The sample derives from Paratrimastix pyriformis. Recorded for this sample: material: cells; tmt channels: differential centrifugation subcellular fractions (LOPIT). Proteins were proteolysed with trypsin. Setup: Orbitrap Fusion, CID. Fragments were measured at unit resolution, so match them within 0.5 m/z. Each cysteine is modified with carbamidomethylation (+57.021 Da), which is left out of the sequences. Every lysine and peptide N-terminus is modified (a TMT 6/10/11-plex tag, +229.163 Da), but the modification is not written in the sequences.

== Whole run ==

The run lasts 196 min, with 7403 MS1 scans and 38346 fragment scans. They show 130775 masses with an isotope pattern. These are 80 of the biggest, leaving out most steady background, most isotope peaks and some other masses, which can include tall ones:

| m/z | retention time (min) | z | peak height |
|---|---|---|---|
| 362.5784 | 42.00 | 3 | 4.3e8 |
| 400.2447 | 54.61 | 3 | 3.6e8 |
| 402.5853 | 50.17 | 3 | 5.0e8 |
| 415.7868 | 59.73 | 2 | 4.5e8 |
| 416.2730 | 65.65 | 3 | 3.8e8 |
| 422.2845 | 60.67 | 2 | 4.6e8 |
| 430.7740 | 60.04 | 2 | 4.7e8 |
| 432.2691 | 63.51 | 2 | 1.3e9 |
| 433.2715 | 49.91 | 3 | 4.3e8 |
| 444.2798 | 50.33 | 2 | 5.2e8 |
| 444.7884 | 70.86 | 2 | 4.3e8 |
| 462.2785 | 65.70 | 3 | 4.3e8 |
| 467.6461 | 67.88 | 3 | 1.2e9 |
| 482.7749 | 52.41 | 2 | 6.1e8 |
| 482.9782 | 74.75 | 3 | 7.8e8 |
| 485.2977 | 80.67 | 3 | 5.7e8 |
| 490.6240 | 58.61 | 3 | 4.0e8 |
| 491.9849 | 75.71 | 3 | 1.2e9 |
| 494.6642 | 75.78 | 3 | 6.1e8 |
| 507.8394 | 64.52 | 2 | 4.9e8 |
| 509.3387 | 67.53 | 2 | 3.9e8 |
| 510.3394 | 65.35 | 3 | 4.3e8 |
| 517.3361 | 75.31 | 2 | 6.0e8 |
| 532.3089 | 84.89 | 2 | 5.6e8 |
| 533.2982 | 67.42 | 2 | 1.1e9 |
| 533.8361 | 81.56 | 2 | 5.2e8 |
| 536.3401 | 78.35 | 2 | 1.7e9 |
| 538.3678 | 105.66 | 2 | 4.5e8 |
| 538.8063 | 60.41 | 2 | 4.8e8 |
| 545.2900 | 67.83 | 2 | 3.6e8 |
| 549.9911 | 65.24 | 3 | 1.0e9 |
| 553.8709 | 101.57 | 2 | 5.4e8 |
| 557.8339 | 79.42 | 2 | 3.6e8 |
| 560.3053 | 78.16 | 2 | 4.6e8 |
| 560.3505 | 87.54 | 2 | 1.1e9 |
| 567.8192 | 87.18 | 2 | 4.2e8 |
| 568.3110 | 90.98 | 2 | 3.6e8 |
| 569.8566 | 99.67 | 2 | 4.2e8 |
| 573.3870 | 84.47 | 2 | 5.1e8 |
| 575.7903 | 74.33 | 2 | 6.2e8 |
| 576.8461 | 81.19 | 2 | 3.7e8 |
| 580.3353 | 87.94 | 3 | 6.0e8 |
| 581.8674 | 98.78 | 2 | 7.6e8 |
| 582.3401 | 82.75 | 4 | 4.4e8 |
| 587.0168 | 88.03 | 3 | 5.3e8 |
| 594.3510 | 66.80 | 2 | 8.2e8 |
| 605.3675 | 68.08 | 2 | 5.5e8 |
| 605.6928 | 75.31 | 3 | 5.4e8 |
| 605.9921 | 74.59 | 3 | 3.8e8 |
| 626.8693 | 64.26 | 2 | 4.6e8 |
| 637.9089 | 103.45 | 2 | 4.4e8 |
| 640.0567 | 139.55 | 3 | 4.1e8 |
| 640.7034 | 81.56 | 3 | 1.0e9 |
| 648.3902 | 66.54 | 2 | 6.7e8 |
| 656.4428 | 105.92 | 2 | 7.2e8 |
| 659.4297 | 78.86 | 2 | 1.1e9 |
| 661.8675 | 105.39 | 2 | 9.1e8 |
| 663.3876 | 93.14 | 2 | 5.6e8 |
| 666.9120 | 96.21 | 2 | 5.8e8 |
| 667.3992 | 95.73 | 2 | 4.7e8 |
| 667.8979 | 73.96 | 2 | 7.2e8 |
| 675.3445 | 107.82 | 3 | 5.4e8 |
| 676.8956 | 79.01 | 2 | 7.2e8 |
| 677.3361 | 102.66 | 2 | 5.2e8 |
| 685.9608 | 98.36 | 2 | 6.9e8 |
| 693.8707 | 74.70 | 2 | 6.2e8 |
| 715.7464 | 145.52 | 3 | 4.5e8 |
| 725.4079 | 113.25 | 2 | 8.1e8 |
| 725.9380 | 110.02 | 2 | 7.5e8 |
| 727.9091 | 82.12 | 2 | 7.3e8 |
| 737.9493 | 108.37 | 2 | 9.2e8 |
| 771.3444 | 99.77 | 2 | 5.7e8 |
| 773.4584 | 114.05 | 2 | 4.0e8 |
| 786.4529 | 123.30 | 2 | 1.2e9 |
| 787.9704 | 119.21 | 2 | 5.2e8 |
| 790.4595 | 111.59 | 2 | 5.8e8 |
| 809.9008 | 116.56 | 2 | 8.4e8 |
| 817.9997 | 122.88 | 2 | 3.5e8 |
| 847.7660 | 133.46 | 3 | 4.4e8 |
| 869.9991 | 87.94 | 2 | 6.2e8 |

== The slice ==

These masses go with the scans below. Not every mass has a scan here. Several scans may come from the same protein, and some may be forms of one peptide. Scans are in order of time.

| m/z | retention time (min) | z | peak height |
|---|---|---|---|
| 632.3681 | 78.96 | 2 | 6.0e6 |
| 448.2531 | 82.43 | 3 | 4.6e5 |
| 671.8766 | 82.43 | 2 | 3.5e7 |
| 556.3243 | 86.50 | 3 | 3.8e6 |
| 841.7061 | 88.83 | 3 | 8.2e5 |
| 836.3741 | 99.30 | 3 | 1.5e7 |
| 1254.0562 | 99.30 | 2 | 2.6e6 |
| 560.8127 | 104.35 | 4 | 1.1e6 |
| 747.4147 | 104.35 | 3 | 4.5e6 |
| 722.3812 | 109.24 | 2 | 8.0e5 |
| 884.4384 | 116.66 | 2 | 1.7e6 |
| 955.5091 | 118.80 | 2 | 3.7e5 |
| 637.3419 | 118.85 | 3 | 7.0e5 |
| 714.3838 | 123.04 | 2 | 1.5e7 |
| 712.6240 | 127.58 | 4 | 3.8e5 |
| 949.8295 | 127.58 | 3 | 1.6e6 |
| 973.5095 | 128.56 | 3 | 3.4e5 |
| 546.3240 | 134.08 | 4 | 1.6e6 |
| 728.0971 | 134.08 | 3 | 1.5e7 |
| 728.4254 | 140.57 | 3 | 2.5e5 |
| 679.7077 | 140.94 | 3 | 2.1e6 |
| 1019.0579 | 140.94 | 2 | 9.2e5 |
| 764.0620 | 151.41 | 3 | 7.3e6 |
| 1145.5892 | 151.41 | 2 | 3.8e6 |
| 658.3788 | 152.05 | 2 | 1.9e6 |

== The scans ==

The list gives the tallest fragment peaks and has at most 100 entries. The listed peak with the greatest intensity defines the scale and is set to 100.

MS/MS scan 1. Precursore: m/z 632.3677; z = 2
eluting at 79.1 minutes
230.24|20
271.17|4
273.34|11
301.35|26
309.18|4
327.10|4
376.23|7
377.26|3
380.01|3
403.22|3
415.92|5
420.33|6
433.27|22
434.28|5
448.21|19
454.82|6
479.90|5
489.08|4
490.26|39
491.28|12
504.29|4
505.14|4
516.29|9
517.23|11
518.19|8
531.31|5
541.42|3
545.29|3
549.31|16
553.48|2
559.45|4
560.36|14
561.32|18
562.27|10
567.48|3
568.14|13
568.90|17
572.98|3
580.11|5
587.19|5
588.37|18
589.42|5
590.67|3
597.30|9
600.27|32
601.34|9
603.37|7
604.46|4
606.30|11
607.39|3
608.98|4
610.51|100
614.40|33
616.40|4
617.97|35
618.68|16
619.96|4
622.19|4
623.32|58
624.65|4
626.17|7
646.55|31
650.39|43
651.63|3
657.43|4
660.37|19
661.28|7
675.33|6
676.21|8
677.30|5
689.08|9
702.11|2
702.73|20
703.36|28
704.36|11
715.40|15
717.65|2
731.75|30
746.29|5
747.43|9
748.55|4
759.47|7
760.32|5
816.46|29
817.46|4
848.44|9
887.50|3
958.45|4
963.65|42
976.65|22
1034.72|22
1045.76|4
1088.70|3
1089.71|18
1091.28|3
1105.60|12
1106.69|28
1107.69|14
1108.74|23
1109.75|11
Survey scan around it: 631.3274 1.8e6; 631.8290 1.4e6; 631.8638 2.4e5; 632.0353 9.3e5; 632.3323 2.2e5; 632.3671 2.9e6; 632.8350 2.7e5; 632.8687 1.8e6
Best candidate: AFTTPTQLR [near certain]
Source protein: Intraflagellar transport protein 22 (PAPYR_3346, A0ABQ8UUC7)
Labelled peaks: {"273.34": "a1+", "301.35": "b1+", "420.33": "a2+", "448.21": "b2+", "517.23": "y4+", "531.31": "b3-H2O+", "549.31": "b3+", "597.30": "y5-NH3+", "614.40": "y5+", "623.32": "parent-H2O++", "650.39": "b4+", "715.40": "y6+", "747.43": "b5+", "748.55": "b5+ isotope", "816.46": "y7+", "817.46": "y7+ isotope", "848.44": "b6+", "963.65": "y8+", "976.65": "b7+", "1089.71": "b8+"}

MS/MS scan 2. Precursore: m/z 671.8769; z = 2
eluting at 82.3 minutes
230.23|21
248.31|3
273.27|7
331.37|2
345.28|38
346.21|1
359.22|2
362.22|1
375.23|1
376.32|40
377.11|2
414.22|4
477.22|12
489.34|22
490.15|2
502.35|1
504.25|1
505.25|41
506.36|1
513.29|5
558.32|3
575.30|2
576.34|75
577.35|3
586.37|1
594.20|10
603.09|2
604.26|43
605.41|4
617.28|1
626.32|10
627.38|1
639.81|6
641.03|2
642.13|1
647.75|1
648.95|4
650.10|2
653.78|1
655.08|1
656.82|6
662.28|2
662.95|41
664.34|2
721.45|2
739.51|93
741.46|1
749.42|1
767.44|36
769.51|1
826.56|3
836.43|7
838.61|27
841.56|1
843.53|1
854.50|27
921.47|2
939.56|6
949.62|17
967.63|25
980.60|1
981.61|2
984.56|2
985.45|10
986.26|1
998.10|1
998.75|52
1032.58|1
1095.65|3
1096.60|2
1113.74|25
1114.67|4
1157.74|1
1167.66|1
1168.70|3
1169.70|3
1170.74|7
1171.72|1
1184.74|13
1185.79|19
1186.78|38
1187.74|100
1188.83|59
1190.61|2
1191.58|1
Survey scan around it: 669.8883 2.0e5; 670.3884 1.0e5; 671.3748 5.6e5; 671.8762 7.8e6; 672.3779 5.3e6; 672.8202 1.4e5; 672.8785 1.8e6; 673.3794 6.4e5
Best candidate: DCVYSLK [near certain]
Source protein: arginine--tRNA ligase (PAPYR_3916, A0ABQ8UKX4)
Labelled peaks: {"345.28": "b1+", "376.32": "y1+", "477.22": "a2+", "489.34": "y2+", "490.15": "y2+ isotope", "505.25": "b2+", "506.36": "b2+ isotope", "576.34": "a3+", "604.26": "b3+", "605.41": "b3+ isotope", "662.95": "parent-H2O++", "739.51": "y4+", "767.44": "b4+", "836.43": "b5-H2O+", "838.61": "y5+", "854.50": "b5+", "939.56": "a6+", "949.62": "b6-H2O+", "967.63": "b6+", "981.61": "y6-NH3+", "998.75": "y6+"}

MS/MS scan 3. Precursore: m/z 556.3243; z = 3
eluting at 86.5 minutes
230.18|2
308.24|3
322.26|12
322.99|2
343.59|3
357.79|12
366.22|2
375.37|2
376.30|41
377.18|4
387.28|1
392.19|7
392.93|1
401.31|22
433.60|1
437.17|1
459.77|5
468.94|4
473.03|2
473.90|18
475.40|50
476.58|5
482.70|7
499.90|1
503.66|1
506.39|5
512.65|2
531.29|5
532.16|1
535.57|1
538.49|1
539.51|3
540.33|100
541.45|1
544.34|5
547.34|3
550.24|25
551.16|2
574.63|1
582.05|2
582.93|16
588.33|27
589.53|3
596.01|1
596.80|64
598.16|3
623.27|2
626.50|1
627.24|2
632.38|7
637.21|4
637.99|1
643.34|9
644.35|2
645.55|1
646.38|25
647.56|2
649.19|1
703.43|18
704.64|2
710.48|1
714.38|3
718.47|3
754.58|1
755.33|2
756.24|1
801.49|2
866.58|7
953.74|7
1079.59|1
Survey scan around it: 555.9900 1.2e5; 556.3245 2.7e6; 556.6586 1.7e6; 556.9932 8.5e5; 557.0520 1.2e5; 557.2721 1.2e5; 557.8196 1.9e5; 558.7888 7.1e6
Best candidate: LYHASYDLVK [near certain]
Source protein: arginine--tRNA ligase (PAPYR_3916, A0ABQ8UKX4)
Labelled peaks: {"322.26": "b3++", "357.79": "b4++", "376.30": "y1+", "377.18": "y1+ isotope", "401.31": "b5++", "473.90": "b6-H2O++", "475.40": "y2+", "476.58": "y2+ isotope", "482.70": "b6++", "506.39": "b2+", "531.29": "b7-H2O++", "540.33": "b7++", "596.80": "b8++", "643.34": "b3+", "644.35": "b3+ isotope", "646.38": "b9++", "703.43": "y4+", "714.38": "b4+", "801.49": "b5+", "866.58": "y5+", "1079.59": "b7+"}

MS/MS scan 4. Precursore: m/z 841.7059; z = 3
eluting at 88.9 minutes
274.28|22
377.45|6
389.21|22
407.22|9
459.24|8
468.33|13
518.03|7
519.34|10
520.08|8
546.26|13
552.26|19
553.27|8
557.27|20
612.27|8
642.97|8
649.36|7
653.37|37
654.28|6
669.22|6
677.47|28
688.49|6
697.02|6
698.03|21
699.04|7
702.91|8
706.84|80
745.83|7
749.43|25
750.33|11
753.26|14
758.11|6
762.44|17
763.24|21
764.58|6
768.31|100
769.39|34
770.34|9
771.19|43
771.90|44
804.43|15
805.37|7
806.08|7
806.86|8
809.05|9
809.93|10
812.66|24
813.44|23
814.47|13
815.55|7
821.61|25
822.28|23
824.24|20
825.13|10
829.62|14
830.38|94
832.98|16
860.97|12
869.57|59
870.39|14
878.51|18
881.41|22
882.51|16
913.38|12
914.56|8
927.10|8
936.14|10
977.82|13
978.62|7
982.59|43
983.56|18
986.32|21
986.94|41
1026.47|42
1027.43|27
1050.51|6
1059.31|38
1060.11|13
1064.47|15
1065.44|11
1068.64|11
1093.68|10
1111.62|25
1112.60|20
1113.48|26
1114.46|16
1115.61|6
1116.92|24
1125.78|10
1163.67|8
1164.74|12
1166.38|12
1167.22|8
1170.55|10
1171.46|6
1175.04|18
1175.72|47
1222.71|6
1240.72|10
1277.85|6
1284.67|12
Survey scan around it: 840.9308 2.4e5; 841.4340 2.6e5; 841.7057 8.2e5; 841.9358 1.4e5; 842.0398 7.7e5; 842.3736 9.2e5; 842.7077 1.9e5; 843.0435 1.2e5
Best candidate: M[+15.9949]TCDCLSGNQETLDTYDVR [near certain]
Source protein: arginine--tRNA ligase (PAPYR_3916, A0ABQ8UKX4)
Labelled peaks: {"274.28": "y2+", "389.21": "y3+", "552.26": "y4+", "553.27": "y4+ isotope", "642.97": "b9++", "653.37": "y5+", "654.28": "y5+ isotope", "677.47": "y11++", "697.02": "y12-H2O++", "706.84": "b10++", "749.43": "y13++", "753.26": "b4+", "762.44": "b11-H2O++", "768.31": "y6+", "769.39": "y6+ isotope", "771.19": "b11++", "806.08": "y14++", "869.57": "b13-H2O++", "878.51": "b13++", "881.41": "y7+", "882.51": "y7+ isotope", "913.38": "b5+", "914.56": "b5+ isotope", "927.10": "b14-H2O++", "936.14": "b14++", "982.59": "y8+", "983.56": "y8+ isotope", "1026.47": "b6+", "1027.43": "b6+ isotope", "1059.31": "b16-H2O++", "1111.62": "y9+", "1112.60": "y9+ isotope", "1113.48": "b7+", "1114.46": "b7+ isotope", "1125.78": "b17++", "1170.55": "b8+", "1171.46": "b8+ isotope", "1175.04": "b18++", "1284.67": "b9+"}

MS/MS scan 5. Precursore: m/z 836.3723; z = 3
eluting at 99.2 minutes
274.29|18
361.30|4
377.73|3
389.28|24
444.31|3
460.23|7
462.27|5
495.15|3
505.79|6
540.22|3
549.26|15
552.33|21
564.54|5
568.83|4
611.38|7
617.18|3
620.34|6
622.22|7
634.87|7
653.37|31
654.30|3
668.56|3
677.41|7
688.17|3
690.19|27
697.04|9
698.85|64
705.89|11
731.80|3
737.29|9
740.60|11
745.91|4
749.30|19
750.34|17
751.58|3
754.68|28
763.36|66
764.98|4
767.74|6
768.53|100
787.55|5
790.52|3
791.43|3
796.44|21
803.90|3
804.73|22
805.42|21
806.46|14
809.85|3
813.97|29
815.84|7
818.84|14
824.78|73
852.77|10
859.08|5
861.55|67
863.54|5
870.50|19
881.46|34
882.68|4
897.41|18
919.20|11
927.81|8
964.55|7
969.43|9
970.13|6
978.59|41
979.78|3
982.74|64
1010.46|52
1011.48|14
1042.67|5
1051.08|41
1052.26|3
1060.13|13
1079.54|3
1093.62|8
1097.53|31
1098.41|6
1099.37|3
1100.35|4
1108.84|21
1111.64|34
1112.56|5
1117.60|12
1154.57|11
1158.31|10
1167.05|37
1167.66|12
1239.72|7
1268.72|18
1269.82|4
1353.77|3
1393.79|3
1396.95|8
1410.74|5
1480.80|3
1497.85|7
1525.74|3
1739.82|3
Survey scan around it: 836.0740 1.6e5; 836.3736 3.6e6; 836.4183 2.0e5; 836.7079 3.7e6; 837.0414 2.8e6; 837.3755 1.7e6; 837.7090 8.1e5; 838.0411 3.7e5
Against scan 4, the neutral mass is about 16.00 Da lighter. Shared peaks include scan 4's y4+, y5+, y6+, y7+, y8+, y9+, y11++ and y13++. Moved by the same mass: that scan's b4+ to 737.29, b5+ to 897.41, b6+ to 1010.46, b7+ to 1097.53, b8+ to 1154.57.
Best candidate: MTCDCLSGNQETLDTYDVR [near certain]
Source protein: arginine--tRNA ligase (PAPYR_3916, A0ABQ8UKX4)
Labelled peaks: {"274.29": "y2+", "361.30": "b1+", "389.28": "y3+", "444.31": "b2-H2O+", "462.27": "b2+", "549.26": "b7++", "552.33": "y4+", "611.38": "y10-H2O++", "620.34": "y10++", "622.22": "b3+", "634.87": "b9++", "653.37": "y5+", "654.30": "y5+ isotope", "677.41": "y11++", "697.04": "y12-H2O++", "698.85": "b10++", "705.89": "y12++", "737.29": "b4+", "740.60": "y13-H2O++", "749.30": "y13++", "763.36": "b11++", "768.53": "y6+", "813.97": "b12++", "861.55": "b13-H2O++", "863.54": "y7-H2O+", "870.50": "b13++", "881.46": "y7+", "897.41": "b5+", "919.20": "b14-H2O++", "927.81": "b14++", "964.55": "y8-H2O+", "969.43": "b15-H2O++", "978.59": "b15++", "982.74": "y8+", "1010.46": "b6+", "1011.48": "b6+ isotope", "1051.08": "b16-H2O++", "1060.13": "b16++", "1079.54": "b7-H2O+", "1093.62": "y9-H2O+", "1097.53": "b7+", "1098.41": "b7+ isotope", "1111.64": "y9+", "1112.56": "y9+ isotope", "1117.60": "b17++", "1154.57": "b8+", "1158.31": "b18-H2O++", "1167.05": "b18++", "1239.72": "y10+", "1268.72": "b9+", "1269.82": "b9+ isotope", "1353.77": "y11+", "1410.74": "y12+", "1497.85": "y13+", "1525.74": "b11+", "1739.82": "b13+"}

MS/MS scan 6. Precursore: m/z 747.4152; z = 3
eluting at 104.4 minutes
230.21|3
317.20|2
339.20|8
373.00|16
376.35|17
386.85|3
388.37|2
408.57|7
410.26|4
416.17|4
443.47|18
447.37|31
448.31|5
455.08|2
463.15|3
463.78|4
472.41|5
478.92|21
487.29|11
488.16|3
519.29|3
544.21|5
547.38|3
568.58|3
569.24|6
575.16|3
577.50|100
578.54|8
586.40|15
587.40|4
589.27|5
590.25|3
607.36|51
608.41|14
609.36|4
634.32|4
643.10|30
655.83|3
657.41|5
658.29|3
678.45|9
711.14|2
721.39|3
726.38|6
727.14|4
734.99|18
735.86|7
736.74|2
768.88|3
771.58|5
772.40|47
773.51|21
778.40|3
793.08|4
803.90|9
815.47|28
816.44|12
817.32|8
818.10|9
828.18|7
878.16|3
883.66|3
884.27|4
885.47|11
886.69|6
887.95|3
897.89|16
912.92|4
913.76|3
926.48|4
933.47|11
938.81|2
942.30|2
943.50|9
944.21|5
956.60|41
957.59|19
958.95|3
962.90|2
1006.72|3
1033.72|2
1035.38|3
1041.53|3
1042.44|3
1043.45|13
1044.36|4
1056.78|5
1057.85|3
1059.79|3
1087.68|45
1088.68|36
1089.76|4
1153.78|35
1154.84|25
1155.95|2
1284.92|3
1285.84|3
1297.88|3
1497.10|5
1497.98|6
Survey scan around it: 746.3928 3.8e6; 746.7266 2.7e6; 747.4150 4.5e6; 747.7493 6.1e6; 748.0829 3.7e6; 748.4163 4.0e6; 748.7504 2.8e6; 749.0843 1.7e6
Best candidate: SVAVADLAMPLQAHCAK [near certain]
Source protein: arginine--tRNA ligase (PAPYR_3916, A0ABQ8UKX4)
Labelled peaks: {"317.20": "b1+", "373.00": "y4++", "376.35": "y1+", "388.37": "a2+", "443.47": "b7++", "447.37": "y2+", "448.31": "y2+ isotope", "478.92": "b8++", "487.29": "b3+", "488.16": "b3+ isotope", "577.50": "y8++", "586.40": "b4+", "587.40": "b4+ isotope", "607.36": "y3+", "608.41": "y3+ isotope", "643.10": "y9++", "657.41": "b5+", "678.45": "y10++", "734.99": "y11++", "772.40": "b6+", "773.51": "b6+ isotope", "815.47": "y5+", "816.44": "y5+ isotope", "885.47": "b7+", "897.89": "b15++", "926.48": "y6-NH3+", "933.47": "b16++", "943.50": "y6+", "956.60": "b8+", "957.59": "b8+ isotope", "1087.68": "b9+", "1088.68": "b9+ isotope", "1153.78": "y8+", "1154.84": "y8+ isotope", "1297.88": "b11+"}

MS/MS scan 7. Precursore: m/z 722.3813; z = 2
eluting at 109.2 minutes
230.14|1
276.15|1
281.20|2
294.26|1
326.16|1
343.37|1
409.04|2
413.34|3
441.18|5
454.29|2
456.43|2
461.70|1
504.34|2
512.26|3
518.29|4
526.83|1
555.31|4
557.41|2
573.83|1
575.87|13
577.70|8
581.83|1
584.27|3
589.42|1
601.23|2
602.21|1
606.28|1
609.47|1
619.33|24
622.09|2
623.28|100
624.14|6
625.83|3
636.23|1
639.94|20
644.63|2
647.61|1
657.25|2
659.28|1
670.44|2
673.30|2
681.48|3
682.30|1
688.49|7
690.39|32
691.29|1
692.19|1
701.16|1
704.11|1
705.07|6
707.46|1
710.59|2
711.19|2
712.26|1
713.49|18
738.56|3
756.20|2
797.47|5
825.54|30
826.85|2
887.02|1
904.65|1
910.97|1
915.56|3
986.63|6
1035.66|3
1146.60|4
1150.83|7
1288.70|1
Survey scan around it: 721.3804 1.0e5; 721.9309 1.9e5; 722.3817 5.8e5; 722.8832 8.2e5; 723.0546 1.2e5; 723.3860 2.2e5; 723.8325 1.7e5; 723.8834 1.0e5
Best candidate: LLTMHPLDQM[+15.9949] [near certain]
Source protein: arginine--tRNA ligase (PAPYR_3916, A0ABQ8UKX4)
Labelled peaks: {"413.34": "b5++", "504.34": "y4-H2O+", "575.87": "b8++", "619.33": "y5+", "639.94": "b9++", "688.49": "b4+", "713.49": "parent-H2O++", "797.47": "a5+", "825.54": "b5+", "1035.66": "b7+", "1150.83": "b8+"}

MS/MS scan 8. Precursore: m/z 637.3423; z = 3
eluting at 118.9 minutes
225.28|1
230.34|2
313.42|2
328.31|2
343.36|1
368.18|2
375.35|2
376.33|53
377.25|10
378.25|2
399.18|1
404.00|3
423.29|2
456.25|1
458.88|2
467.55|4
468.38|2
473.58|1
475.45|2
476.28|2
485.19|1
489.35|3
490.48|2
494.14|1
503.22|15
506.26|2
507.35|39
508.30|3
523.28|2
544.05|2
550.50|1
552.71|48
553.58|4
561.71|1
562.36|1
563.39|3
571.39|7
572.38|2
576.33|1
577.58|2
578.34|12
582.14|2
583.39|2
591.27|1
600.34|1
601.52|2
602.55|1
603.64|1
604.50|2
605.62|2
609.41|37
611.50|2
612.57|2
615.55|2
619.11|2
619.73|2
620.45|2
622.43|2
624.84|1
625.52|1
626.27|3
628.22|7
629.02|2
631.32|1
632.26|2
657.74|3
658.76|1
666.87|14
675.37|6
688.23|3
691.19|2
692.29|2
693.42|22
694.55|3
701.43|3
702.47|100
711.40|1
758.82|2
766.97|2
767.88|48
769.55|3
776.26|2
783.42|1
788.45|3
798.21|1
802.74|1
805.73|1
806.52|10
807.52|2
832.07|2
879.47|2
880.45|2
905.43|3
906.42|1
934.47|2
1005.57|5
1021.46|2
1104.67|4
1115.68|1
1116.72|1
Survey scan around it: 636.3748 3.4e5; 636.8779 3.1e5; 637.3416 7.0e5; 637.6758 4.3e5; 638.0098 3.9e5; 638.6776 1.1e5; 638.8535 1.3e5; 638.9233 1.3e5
Best candidate: SWEGSSAAVLDAMK [near certain]
Source protein: arginine--tRNA ligase (PAPYR_3916, A0ABQ8UKX4)
Labelled peaks: {"376.33": "y1+", "377.25": "y1+ isotope", "458.88": "b7-H2O++", "503.22": "b8++ or b2+", "507.35": "y2+", "508.30": "y2+ isotope", "552.71": "b9++", "578.34": "y3+", "609.41": "b10++", "666.87": "b11++", "675.37": "y4-H2O+", "693.42": "y4+", "694.55": "y4+ isotope", "702.47": "b12++", "767.88": "b13++", "806.52": "y5+", "807.52": "y5+ isotope", "905.43": "y6+", "906.42": "y6+ isotope", "934.47": "b7+", "1005.57": "b8+", "1104.67": "b9+"}

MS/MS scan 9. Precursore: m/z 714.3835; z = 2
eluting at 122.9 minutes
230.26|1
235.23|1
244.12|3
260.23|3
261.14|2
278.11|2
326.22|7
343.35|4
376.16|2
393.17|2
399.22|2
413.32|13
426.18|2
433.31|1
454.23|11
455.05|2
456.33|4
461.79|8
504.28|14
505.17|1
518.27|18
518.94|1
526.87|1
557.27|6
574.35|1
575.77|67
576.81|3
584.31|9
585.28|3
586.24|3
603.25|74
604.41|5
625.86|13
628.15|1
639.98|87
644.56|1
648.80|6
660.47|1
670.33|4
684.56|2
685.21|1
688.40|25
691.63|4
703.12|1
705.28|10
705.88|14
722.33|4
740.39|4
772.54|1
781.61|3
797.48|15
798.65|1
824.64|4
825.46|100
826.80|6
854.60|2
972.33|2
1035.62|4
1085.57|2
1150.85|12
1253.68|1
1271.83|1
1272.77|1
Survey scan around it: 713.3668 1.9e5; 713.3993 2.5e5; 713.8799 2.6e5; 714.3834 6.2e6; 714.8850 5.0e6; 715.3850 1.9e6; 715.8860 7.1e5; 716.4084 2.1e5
Against scan 7, this peptide measures about 16.00 Da lighter. Recurring here: that scan's b4+, b5+, b5++, b7+, b8++ and b9++. Moved by the same mass: scan 7's y5+ to 603.25.
Best candidate: LLTMHPLDQM [near certain]
Source protein: arginine--tRNA ligase (PAPYR_3916, A0ABQ8UKX4)
Labelled peaks: {"260.23": "y2-H2O+", "278.11": "y2+", "343.35": "b1+", "393.17": "y3+", "413.32": "b5++", "456.33": "b2+", "461.79": "b6++", "518.27": "b7++", "557.27": "b3+", "575.77": "b8++", "586.24": "y5-NH3+", "603.25": "y5+", "604.41": "y5+ isotope", "639.98": "b9++", "670.33": "b4-H2O+", "688.40": "b4+", "705.28": "parent-H2O++", "722.33": "y6-H2O+", "740.39": "y6+", "797.48": "a5+", "825.46": "b5+", "972.33": "y8+", "1035.62": "b7+", "1085.57": "y9+"}

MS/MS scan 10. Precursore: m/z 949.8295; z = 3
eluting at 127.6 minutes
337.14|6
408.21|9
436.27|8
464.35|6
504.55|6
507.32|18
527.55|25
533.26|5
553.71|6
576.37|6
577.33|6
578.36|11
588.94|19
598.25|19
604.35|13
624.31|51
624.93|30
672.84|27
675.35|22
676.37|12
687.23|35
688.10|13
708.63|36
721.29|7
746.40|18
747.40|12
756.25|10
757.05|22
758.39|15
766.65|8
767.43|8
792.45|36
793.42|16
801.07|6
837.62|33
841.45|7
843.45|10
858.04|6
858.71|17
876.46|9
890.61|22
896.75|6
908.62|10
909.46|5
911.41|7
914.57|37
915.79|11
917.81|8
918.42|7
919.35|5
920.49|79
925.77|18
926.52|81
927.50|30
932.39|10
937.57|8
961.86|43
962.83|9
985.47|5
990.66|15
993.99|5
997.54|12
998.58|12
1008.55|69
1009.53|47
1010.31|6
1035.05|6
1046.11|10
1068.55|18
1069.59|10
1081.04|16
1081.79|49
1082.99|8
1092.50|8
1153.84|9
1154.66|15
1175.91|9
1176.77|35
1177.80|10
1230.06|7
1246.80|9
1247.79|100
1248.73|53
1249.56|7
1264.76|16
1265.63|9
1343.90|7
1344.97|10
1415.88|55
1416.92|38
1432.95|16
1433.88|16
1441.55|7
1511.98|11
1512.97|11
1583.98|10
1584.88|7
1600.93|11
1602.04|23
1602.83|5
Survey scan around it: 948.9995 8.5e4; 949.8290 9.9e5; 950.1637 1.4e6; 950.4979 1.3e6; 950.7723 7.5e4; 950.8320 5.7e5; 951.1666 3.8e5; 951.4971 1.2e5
Best candidate: YAITDGSAPAAPAPAPVAAPAAPATAADAA [near certain]
Source protein: arginine--tRNA ligase (PAPYR_3916, A0ABQ8UKX4)
Labelled peaks: {"436.27": "a2+", "464.35": "b2+", "687.23": "y8+", "688.10": "y8+ isotope", "758.39": "y9+", "792.45": "b15++", "890.61": "b17++", "908.62": "y11-H2O+", "909.46": "y11-H2O+ isotope", "926.52": "y11+", "927.50": "y11+ isotope", "937.57": "b7+", "961.86": "b19++", "997.54": "y12+", "1008.55": "b8+", "1009.53": "b8+ isotope", "1068.55": "y13+", "1069.59": "y13+ isotope", "1081.04": "b22++", "1176.77": "b10+", "1177.80": "b10+ isotope", "1247.79": "b11+", "1248.73": "b11+ isotope", "1264.76": "y15+", "1265.63": "y15+ isotope", "1415.88": "b13+", "1416.92": "b13+ isotope", "1432.95": "y17+", "1433.88": "y17+ isotope", "1583.98": "b15+", "1584.88": "b15+ isotope", "1600.93": "y19+"}

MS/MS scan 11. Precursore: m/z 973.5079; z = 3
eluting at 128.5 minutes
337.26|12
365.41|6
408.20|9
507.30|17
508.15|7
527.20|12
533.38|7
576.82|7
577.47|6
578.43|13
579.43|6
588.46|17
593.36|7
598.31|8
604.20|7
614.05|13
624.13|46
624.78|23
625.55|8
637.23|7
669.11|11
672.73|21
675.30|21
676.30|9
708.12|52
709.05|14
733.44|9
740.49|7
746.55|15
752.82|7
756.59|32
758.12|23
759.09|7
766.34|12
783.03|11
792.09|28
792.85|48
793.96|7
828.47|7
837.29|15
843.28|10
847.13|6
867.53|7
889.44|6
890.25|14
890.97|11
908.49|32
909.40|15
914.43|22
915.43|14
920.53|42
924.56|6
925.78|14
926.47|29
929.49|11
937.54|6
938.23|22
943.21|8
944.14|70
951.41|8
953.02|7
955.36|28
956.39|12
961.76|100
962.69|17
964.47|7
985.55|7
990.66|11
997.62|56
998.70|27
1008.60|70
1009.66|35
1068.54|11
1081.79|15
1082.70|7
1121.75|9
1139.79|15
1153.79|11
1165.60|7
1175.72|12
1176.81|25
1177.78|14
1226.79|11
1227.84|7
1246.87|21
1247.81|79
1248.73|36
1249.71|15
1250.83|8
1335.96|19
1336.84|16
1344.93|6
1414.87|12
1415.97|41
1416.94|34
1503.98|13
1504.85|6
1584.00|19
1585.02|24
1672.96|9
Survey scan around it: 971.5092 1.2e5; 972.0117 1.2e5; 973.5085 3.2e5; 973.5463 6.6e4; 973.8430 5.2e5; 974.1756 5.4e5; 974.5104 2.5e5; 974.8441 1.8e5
Compared with scan 10, the neutral mass is about 71.04 Da heavier. Recurring here: scan 10's b7+, b8+, b10+, b11+, b15+, b15++, b17++ and b19++. Shifted by that mass: scan 10's y11+ to 997.62 (y12+ here), y12+ to 1068.54 (y13+ here), y13+ to 1139.79 (y14+ here), y15+ to 1335.96 (y16+ here), y17+ to 1503.98 (y18+ here).
Best candidate: YAITDGSAPAAPAPAPVAAPAAPATAADAAA [very likely]
Source protein: arginine--tRNA ligase (PAPYR_3916, A0ABQ8UKX4)
Labelled peaks: {"365.41": "a1+", "577.47": "b3+", "740.49": "y9-H2O+", "792.85": "b15++", "890.97": "b17++", "926.47": "b18++", "937.54": "b7+", "961.76": "b19++", "990.66": "b8-H2O+", "997.62": "y12+", "998.70": "y12+ isotope", "1008.60": "b8+", "1009.66": "b8+ isotope", "1068.54": "y13+", "1139.79": "y14+", "1165.60": "b24++", "1176.81": "b10+", "1177.78": "b10+ isotope", "1247.81": "b11+", "1248.73": "b11+ isotope", "1335.96": "y16+", "1336.84": "y16+ isotope", "1344.93": "b12+", "1503.98": "y18+", "1504.85": "y18+ isotope", "1584.00": "b15+", "1585.02": "b15+ isotope"}

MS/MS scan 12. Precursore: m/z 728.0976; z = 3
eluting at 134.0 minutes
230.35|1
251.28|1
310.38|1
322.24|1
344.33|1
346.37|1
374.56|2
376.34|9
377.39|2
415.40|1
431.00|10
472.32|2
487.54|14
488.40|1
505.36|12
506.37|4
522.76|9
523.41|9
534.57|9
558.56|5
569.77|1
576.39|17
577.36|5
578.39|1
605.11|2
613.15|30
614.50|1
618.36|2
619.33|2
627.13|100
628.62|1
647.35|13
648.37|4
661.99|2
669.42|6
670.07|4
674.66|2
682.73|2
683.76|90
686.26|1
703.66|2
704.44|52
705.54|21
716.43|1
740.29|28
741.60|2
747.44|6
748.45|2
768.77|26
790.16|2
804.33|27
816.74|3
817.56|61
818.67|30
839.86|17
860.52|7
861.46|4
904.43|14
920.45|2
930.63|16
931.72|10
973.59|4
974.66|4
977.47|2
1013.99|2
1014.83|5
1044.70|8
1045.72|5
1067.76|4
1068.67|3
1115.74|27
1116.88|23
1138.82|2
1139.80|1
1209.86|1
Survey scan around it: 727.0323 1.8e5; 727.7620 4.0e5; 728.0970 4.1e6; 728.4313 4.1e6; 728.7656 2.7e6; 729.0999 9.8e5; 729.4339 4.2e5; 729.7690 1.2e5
Best candidate: NAGFQLLAAHILGAAEK [near certain]
Source protein: arginine--tRNA ligase (PAPYR_3916, A0ABQ8UKX4)
Labelled peaks: {"376.34": "y1+", "377.39": "y1+ isotope", "431.00": "b6++", "487.54": "b7++", "505.36": "y2+", "506.37": "y2+ isotope", "522.76": "b8++", "534.57": "y8++", "576.39": "y3+", "577.36": "y3+ isotope", "627.13": "b10++", "647.35": "y4+", "648.37": "y4+ isotope", "683.76": "b11++", "704.44": "y5+", "705.54": "y5+ isotope", "740.29": "b12++", "747.44": "b5+", "748.45": "b5+ isotope", "768.77": "b13++", "804.33": "b14++", "817.56": "y6+", "818.67": "y6+ isotope", "839.86": "b15++", "860.52": "b6+", "861.46": "b6+ isotope", "904.43": "b16++", "930.63": "y7+", "931.72": "y7+ isotope", "973.59": "b7+", "1044.70": "b8+", "1045.72": "b8+ isotope", "1067.76": "y8+", "1068.67": "y8+ isotope", "1115.74": "b9+", "1116.88": "b9+ isotope"}

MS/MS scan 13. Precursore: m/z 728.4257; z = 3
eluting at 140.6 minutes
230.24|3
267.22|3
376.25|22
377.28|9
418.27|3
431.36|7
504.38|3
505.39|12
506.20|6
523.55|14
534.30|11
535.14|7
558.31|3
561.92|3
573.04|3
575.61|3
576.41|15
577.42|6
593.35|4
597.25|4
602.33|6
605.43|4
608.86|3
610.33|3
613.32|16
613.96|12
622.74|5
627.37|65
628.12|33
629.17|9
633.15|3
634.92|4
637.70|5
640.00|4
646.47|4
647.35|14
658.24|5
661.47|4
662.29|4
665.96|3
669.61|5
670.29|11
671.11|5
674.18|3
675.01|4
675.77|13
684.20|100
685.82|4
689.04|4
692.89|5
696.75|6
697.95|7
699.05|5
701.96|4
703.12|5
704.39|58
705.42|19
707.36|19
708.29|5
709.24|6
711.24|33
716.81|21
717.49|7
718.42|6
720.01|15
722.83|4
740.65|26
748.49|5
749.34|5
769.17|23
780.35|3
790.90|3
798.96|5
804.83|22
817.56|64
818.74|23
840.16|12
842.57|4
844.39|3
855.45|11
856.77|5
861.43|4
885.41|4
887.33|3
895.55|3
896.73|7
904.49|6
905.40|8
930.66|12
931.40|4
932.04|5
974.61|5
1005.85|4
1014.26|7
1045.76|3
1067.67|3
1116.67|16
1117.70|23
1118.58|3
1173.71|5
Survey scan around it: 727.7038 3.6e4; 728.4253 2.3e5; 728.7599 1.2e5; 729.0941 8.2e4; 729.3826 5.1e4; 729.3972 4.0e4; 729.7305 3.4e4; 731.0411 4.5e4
Relative to scan 12, this peptide measures about 0.98 Da heavier. Recurring here: that scan's y2+, y3+, y4+, y5+, y6+, y7+, y8+ and y8++.
Best candidate: NAGFQ[+0.9840]LLAAHILGAAEK [toss-up]; or N[+0.9840]AGFQLLAAHILGAAEK [toss-up]
Localization is not certain.
Source protein: arginine--tRNA ligase (PAPYR_3916, A0ABQ8UKX4)
Labelled peaks, taking the likeliest candidate: {"376.25": "y1+", "505.39": "y2+", "506.20": "y2+ isotope", "523.55": "b8++", "534.30": "y8++", "576.41": "y3+", "577.42": "y3+ isotope", "602.33": "b4-NH3+", "605.43": "y10++", "627.37": "b10++", "647.35": "y4+", "684.20": "b11++", "704.39": "y5+", "705.42": "y5+ isotope", "740.65": "b12++", "748.49": "b5+", "769.17": "b13++", "804.83": "b14++", "817.56": "y6+", "818.74": "y6+ isotope", "840.16": "b15++", "861.43": "b6+", "930.66": "y7+", "974.61": "b7+", "1067.67": "y8+", "1116.67": "b9+"}

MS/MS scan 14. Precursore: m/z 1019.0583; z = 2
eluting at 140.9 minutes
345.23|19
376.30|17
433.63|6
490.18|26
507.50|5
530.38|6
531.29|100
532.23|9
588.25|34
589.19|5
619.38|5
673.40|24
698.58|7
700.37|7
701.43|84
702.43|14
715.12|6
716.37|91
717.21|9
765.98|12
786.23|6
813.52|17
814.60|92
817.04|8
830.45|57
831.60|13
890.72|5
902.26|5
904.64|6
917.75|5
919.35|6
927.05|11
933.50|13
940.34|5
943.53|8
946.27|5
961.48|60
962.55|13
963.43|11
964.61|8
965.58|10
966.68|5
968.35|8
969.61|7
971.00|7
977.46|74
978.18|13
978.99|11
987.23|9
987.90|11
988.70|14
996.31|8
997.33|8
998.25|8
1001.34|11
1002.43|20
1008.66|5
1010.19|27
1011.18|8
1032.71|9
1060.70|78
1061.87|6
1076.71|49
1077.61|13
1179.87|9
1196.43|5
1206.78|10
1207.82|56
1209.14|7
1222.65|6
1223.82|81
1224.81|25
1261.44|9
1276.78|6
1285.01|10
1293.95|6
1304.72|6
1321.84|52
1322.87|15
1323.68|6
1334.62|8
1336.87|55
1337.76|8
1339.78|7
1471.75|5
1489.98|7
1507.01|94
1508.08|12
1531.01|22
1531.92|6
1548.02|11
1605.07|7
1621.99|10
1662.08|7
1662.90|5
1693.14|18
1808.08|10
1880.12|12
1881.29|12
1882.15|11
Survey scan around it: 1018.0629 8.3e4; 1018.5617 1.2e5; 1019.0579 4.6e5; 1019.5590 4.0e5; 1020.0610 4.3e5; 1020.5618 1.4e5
Best candidate: DADGIIFVFNPENK [near certain]
Source protein: Intraflagellar transport protein 22 (PAPYR_3346, A0ABQ8UUC7)
Labelled peaks: {"345.23": "b1+", "376.30": "y1+", "490.18": "y2+", "531.29": "b3+", "532.23": "b3+ isotope", "588.25": "b4+", "589.19": "b4+ isotope", "619.38": "y3+", "673.40": "a5+", "698.58": "y4-H2O+", "701.43": "b5+", "702.43": "b5+ isotope", "716.37": "y4+", "717.21": "y4+ isotope", "813.52": "y5-NH3+", "814.60": "b6+", "830.45": "y5+", "831.60": "y5+ isotope", "943.53": "b7-H2O+", "961.48": "b7+", "962.55": "b7+ isotope", "977.46": "y6+", "1010.19": "parent-H2O++", "1060.70": "b8+", "1061.87": "b8+ isotope", "1076.71": "y7+", "1077.61": "y7+ isotope", "1206.78": "y8-NH3+", "1207.82": "b9+", "1223.82": "y8+", "1224.81": "y8+ isotope", "1304.72": "b10-NH3+", "1321.84": "b10+", "1322.87": "b10+ isotope", "1336.87": "y9+", "1337.76": "y9+ isotope", "1489.98": "y11-NH3+", "1507.01": "y11+", "1508.08": "y11+ isotope", "1548.02": "b12+", "1621.99": "y12+", "1662.08": "b13+", "1662.90": "b13+ isotope", "1693.14": "y13+"}

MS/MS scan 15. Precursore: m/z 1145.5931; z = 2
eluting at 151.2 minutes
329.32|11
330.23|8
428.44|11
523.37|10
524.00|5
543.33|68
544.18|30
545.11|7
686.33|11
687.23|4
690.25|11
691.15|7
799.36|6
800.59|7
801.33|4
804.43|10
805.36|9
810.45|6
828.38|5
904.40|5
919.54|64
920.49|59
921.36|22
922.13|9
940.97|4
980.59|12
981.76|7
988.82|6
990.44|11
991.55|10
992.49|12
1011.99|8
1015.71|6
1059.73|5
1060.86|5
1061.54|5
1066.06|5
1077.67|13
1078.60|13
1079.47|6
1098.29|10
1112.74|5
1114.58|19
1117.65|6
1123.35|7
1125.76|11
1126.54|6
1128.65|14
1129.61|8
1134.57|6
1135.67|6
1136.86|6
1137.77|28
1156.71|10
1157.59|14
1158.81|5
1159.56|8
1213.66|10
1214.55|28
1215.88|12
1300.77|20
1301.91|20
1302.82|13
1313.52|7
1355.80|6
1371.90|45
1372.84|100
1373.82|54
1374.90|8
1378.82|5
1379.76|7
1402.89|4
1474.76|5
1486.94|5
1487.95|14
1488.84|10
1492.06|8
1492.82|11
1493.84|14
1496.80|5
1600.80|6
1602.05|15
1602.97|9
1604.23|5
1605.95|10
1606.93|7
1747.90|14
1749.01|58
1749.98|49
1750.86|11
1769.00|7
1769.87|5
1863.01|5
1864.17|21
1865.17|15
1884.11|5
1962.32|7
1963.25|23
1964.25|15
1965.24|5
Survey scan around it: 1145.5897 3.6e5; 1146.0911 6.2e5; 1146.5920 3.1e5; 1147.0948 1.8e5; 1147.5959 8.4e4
Best candidate: VVDFNDASGPFLLYNYAR [near certain]
Source protein: arginine--tRNA ligase (PAPYR_3916, A0ABQ8UKX4)
Labelled peaks: {"329.32": "b1+", "428.44": "b2+", "523.37": "y4+", "543.33": "b3+", "544.18": "b3+ isotope", "686.33": "y5+", "687.23": "y5+ isotope", "799.36": "y6+", "804.43": "b5+", "919.54": "b6+", "990.44": "b7+", "1077.67": "b8+", "1117.65": "b9-NH3+", "1134.57": "b9+", "1136.86": "parent-H2O++", "1156.71": "y9+", "1213.66": "y10+", "1214.55": "b10-NH3+", "1300.77": "y11+", "1301.91": "y11+ isotope", "1371.90": "y12+", "1378.82": "b11+", "1474.76": "b12-NH3+", "1600.80": "y14+", "1747.90": "y15+", "1863.01": "y16+"}

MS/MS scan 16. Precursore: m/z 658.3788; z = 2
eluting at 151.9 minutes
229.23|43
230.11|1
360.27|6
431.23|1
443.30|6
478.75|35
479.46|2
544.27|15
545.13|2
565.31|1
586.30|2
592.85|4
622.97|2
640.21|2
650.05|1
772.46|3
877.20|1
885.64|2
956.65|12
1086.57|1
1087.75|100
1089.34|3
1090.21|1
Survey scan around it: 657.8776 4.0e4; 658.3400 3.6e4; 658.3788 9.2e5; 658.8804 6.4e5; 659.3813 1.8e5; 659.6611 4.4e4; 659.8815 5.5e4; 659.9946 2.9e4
Against scan 6, this peptide measures about 924.48 Da lighter. The peaks in common include scan 6's b6+, b7+, b8+ and b9+. Moved by the same mass: that scan's y8+ to 229.23 (y2+ here).
Best candidate: SVAVADLAMPL [near certain]
Source protein: arginine--tRNA ligase (PAPYR_3916, A0ABQ8UKX4)
Labelled peaks: {"229.23": "y2+", "360.27": "y3+", "431.23": "y4+", "544.27": "y5+", "545.13": "y5+ isotope", "772.46": "b6+", "885.64": "b7+", "956.65": "b8+", "1087.75": "b9+"}

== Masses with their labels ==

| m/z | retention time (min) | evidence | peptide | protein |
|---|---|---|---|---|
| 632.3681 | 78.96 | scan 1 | AFTTPTQLR | Intraflagellar transport protein 22 (A0ABQ8UUC7) |
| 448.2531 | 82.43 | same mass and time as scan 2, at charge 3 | DCVYSLK | arginine--tRNA ligase (A0ABQ8UKX4) |
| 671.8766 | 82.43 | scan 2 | DCVYSLK | arginine--tRNA ligase (A0ABQ8UKX4) |
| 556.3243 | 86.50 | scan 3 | LYHASYDLVK | arginine--tRNA ligase (A0ABQ8UKX4) |
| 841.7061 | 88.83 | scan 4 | M[+15.9949]TCDCLSGNQETLDTYDVR | arginine--tRNA ligase (A0ABQ8UKX4) |
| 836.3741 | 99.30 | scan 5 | MTCDCLSGNQETLDTYDVR | arginine--tRNA ligase (A0ABQ8UKX4) |
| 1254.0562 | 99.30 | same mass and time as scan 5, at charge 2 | MTCDCLSGNQETLDTYDVR | arginine--tRNA ligase (A0ABQ8UKX4) |
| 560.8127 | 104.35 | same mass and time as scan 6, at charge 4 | SVAVADLAMPLQAHCAK | arginine--tRNA ligase (A0ABQ8UKX4) |
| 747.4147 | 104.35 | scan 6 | SVAVADLAMPLQAHCAK | arginine--tRNA ligase (A0ABQ8UKX4) |
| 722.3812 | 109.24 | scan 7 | LLTMHPLDQM[+15.9949] | arginine--tRNA ligase (A0ABQ8UKX4) |
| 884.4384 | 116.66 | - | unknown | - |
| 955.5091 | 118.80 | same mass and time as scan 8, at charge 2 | SWEGSSAAVLDAMK | arginine--tRNA ligase (A0ABQ8UKX4) |
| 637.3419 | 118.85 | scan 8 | SWEGSSAAVLDAMK | arginine--tRNA ligase (A0ABQ8UKX4) |
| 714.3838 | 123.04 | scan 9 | LLTMHPLDQM | arginine--tRNA ligase (A0ABQ8UKX4) |
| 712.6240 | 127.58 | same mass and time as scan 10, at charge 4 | YAITDGSAPAAPAPAPVAAPAAPATAADAA | arginine--tRNA ligase (A0ABQ8UKX4) |
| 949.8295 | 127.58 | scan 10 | YAITDGSAPAAPAPAPVAAPAAPATAADAA | arginine--tRNA ligase (A0ABQ8UKX4) |
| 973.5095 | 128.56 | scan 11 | YAITDGSAPAAPAPAPVAAPAAPATAADAAA | arginine--tRNA ligase (A0ABQ8UKX4) |
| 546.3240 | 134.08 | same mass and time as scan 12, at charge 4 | NAGFQLLAAHILGAAEK | arginine--tRNA ligase (A0ABQ8UKX4) |
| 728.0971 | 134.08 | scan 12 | NAGFQLLAAHILGAAEK | arginine--tRNA ligase (A0ABQ8UKX4) |
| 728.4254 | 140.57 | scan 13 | NAGFQ[+0.9840]LLAAHILGAAEK (site uncertain) | arginine--tRNA ligase (A0ABQ8UKX4) |
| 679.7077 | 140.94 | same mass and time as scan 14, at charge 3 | DADGIIFVFNPENK | Intraflagellar transport protein 22 (A0ABQ8UUC7) |
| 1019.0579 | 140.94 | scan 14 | DADGIIFVFNPENK | Intraflagellar transport protein 22 (A0ABQ8UUC7) |
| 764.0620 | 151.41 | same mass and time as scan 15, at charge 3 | VVDFNDASGPFLLYNYAR | arginine--tRNA ligase (A0ABQ8UKX4) |
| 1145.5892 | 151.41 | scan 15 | VVDFNDASGPFLLYNYAR | arginine--tRNA ligase (A0ABQ8UKX4) |
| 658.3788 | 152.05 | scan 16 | SVAVADLAMPL | arginine--tRNA ligase (A0ABQ8UKX4) |

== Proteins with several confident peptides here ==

- Scans 1 and 14: 2 peptides of Intraflagellar transport protein 22 (PAPYR_3346, A0ABQ8UUC7). These scans cover residues 90-103 and 115-123 of its 192 residues.
- Scans 2, 3, 4, 5, 6, 7, 8, 9, 10, 11, 12, 13, 15 and 16: 11 peptides of arginine--tRNA ligase (PAPYR_3916, A0ABQ8UKX4). These scans cover residues 37-53, 98-114, 309-327, 338-351, 413-419, 457-466, 501-531, 577-594 and 720-729 of its 729 residues.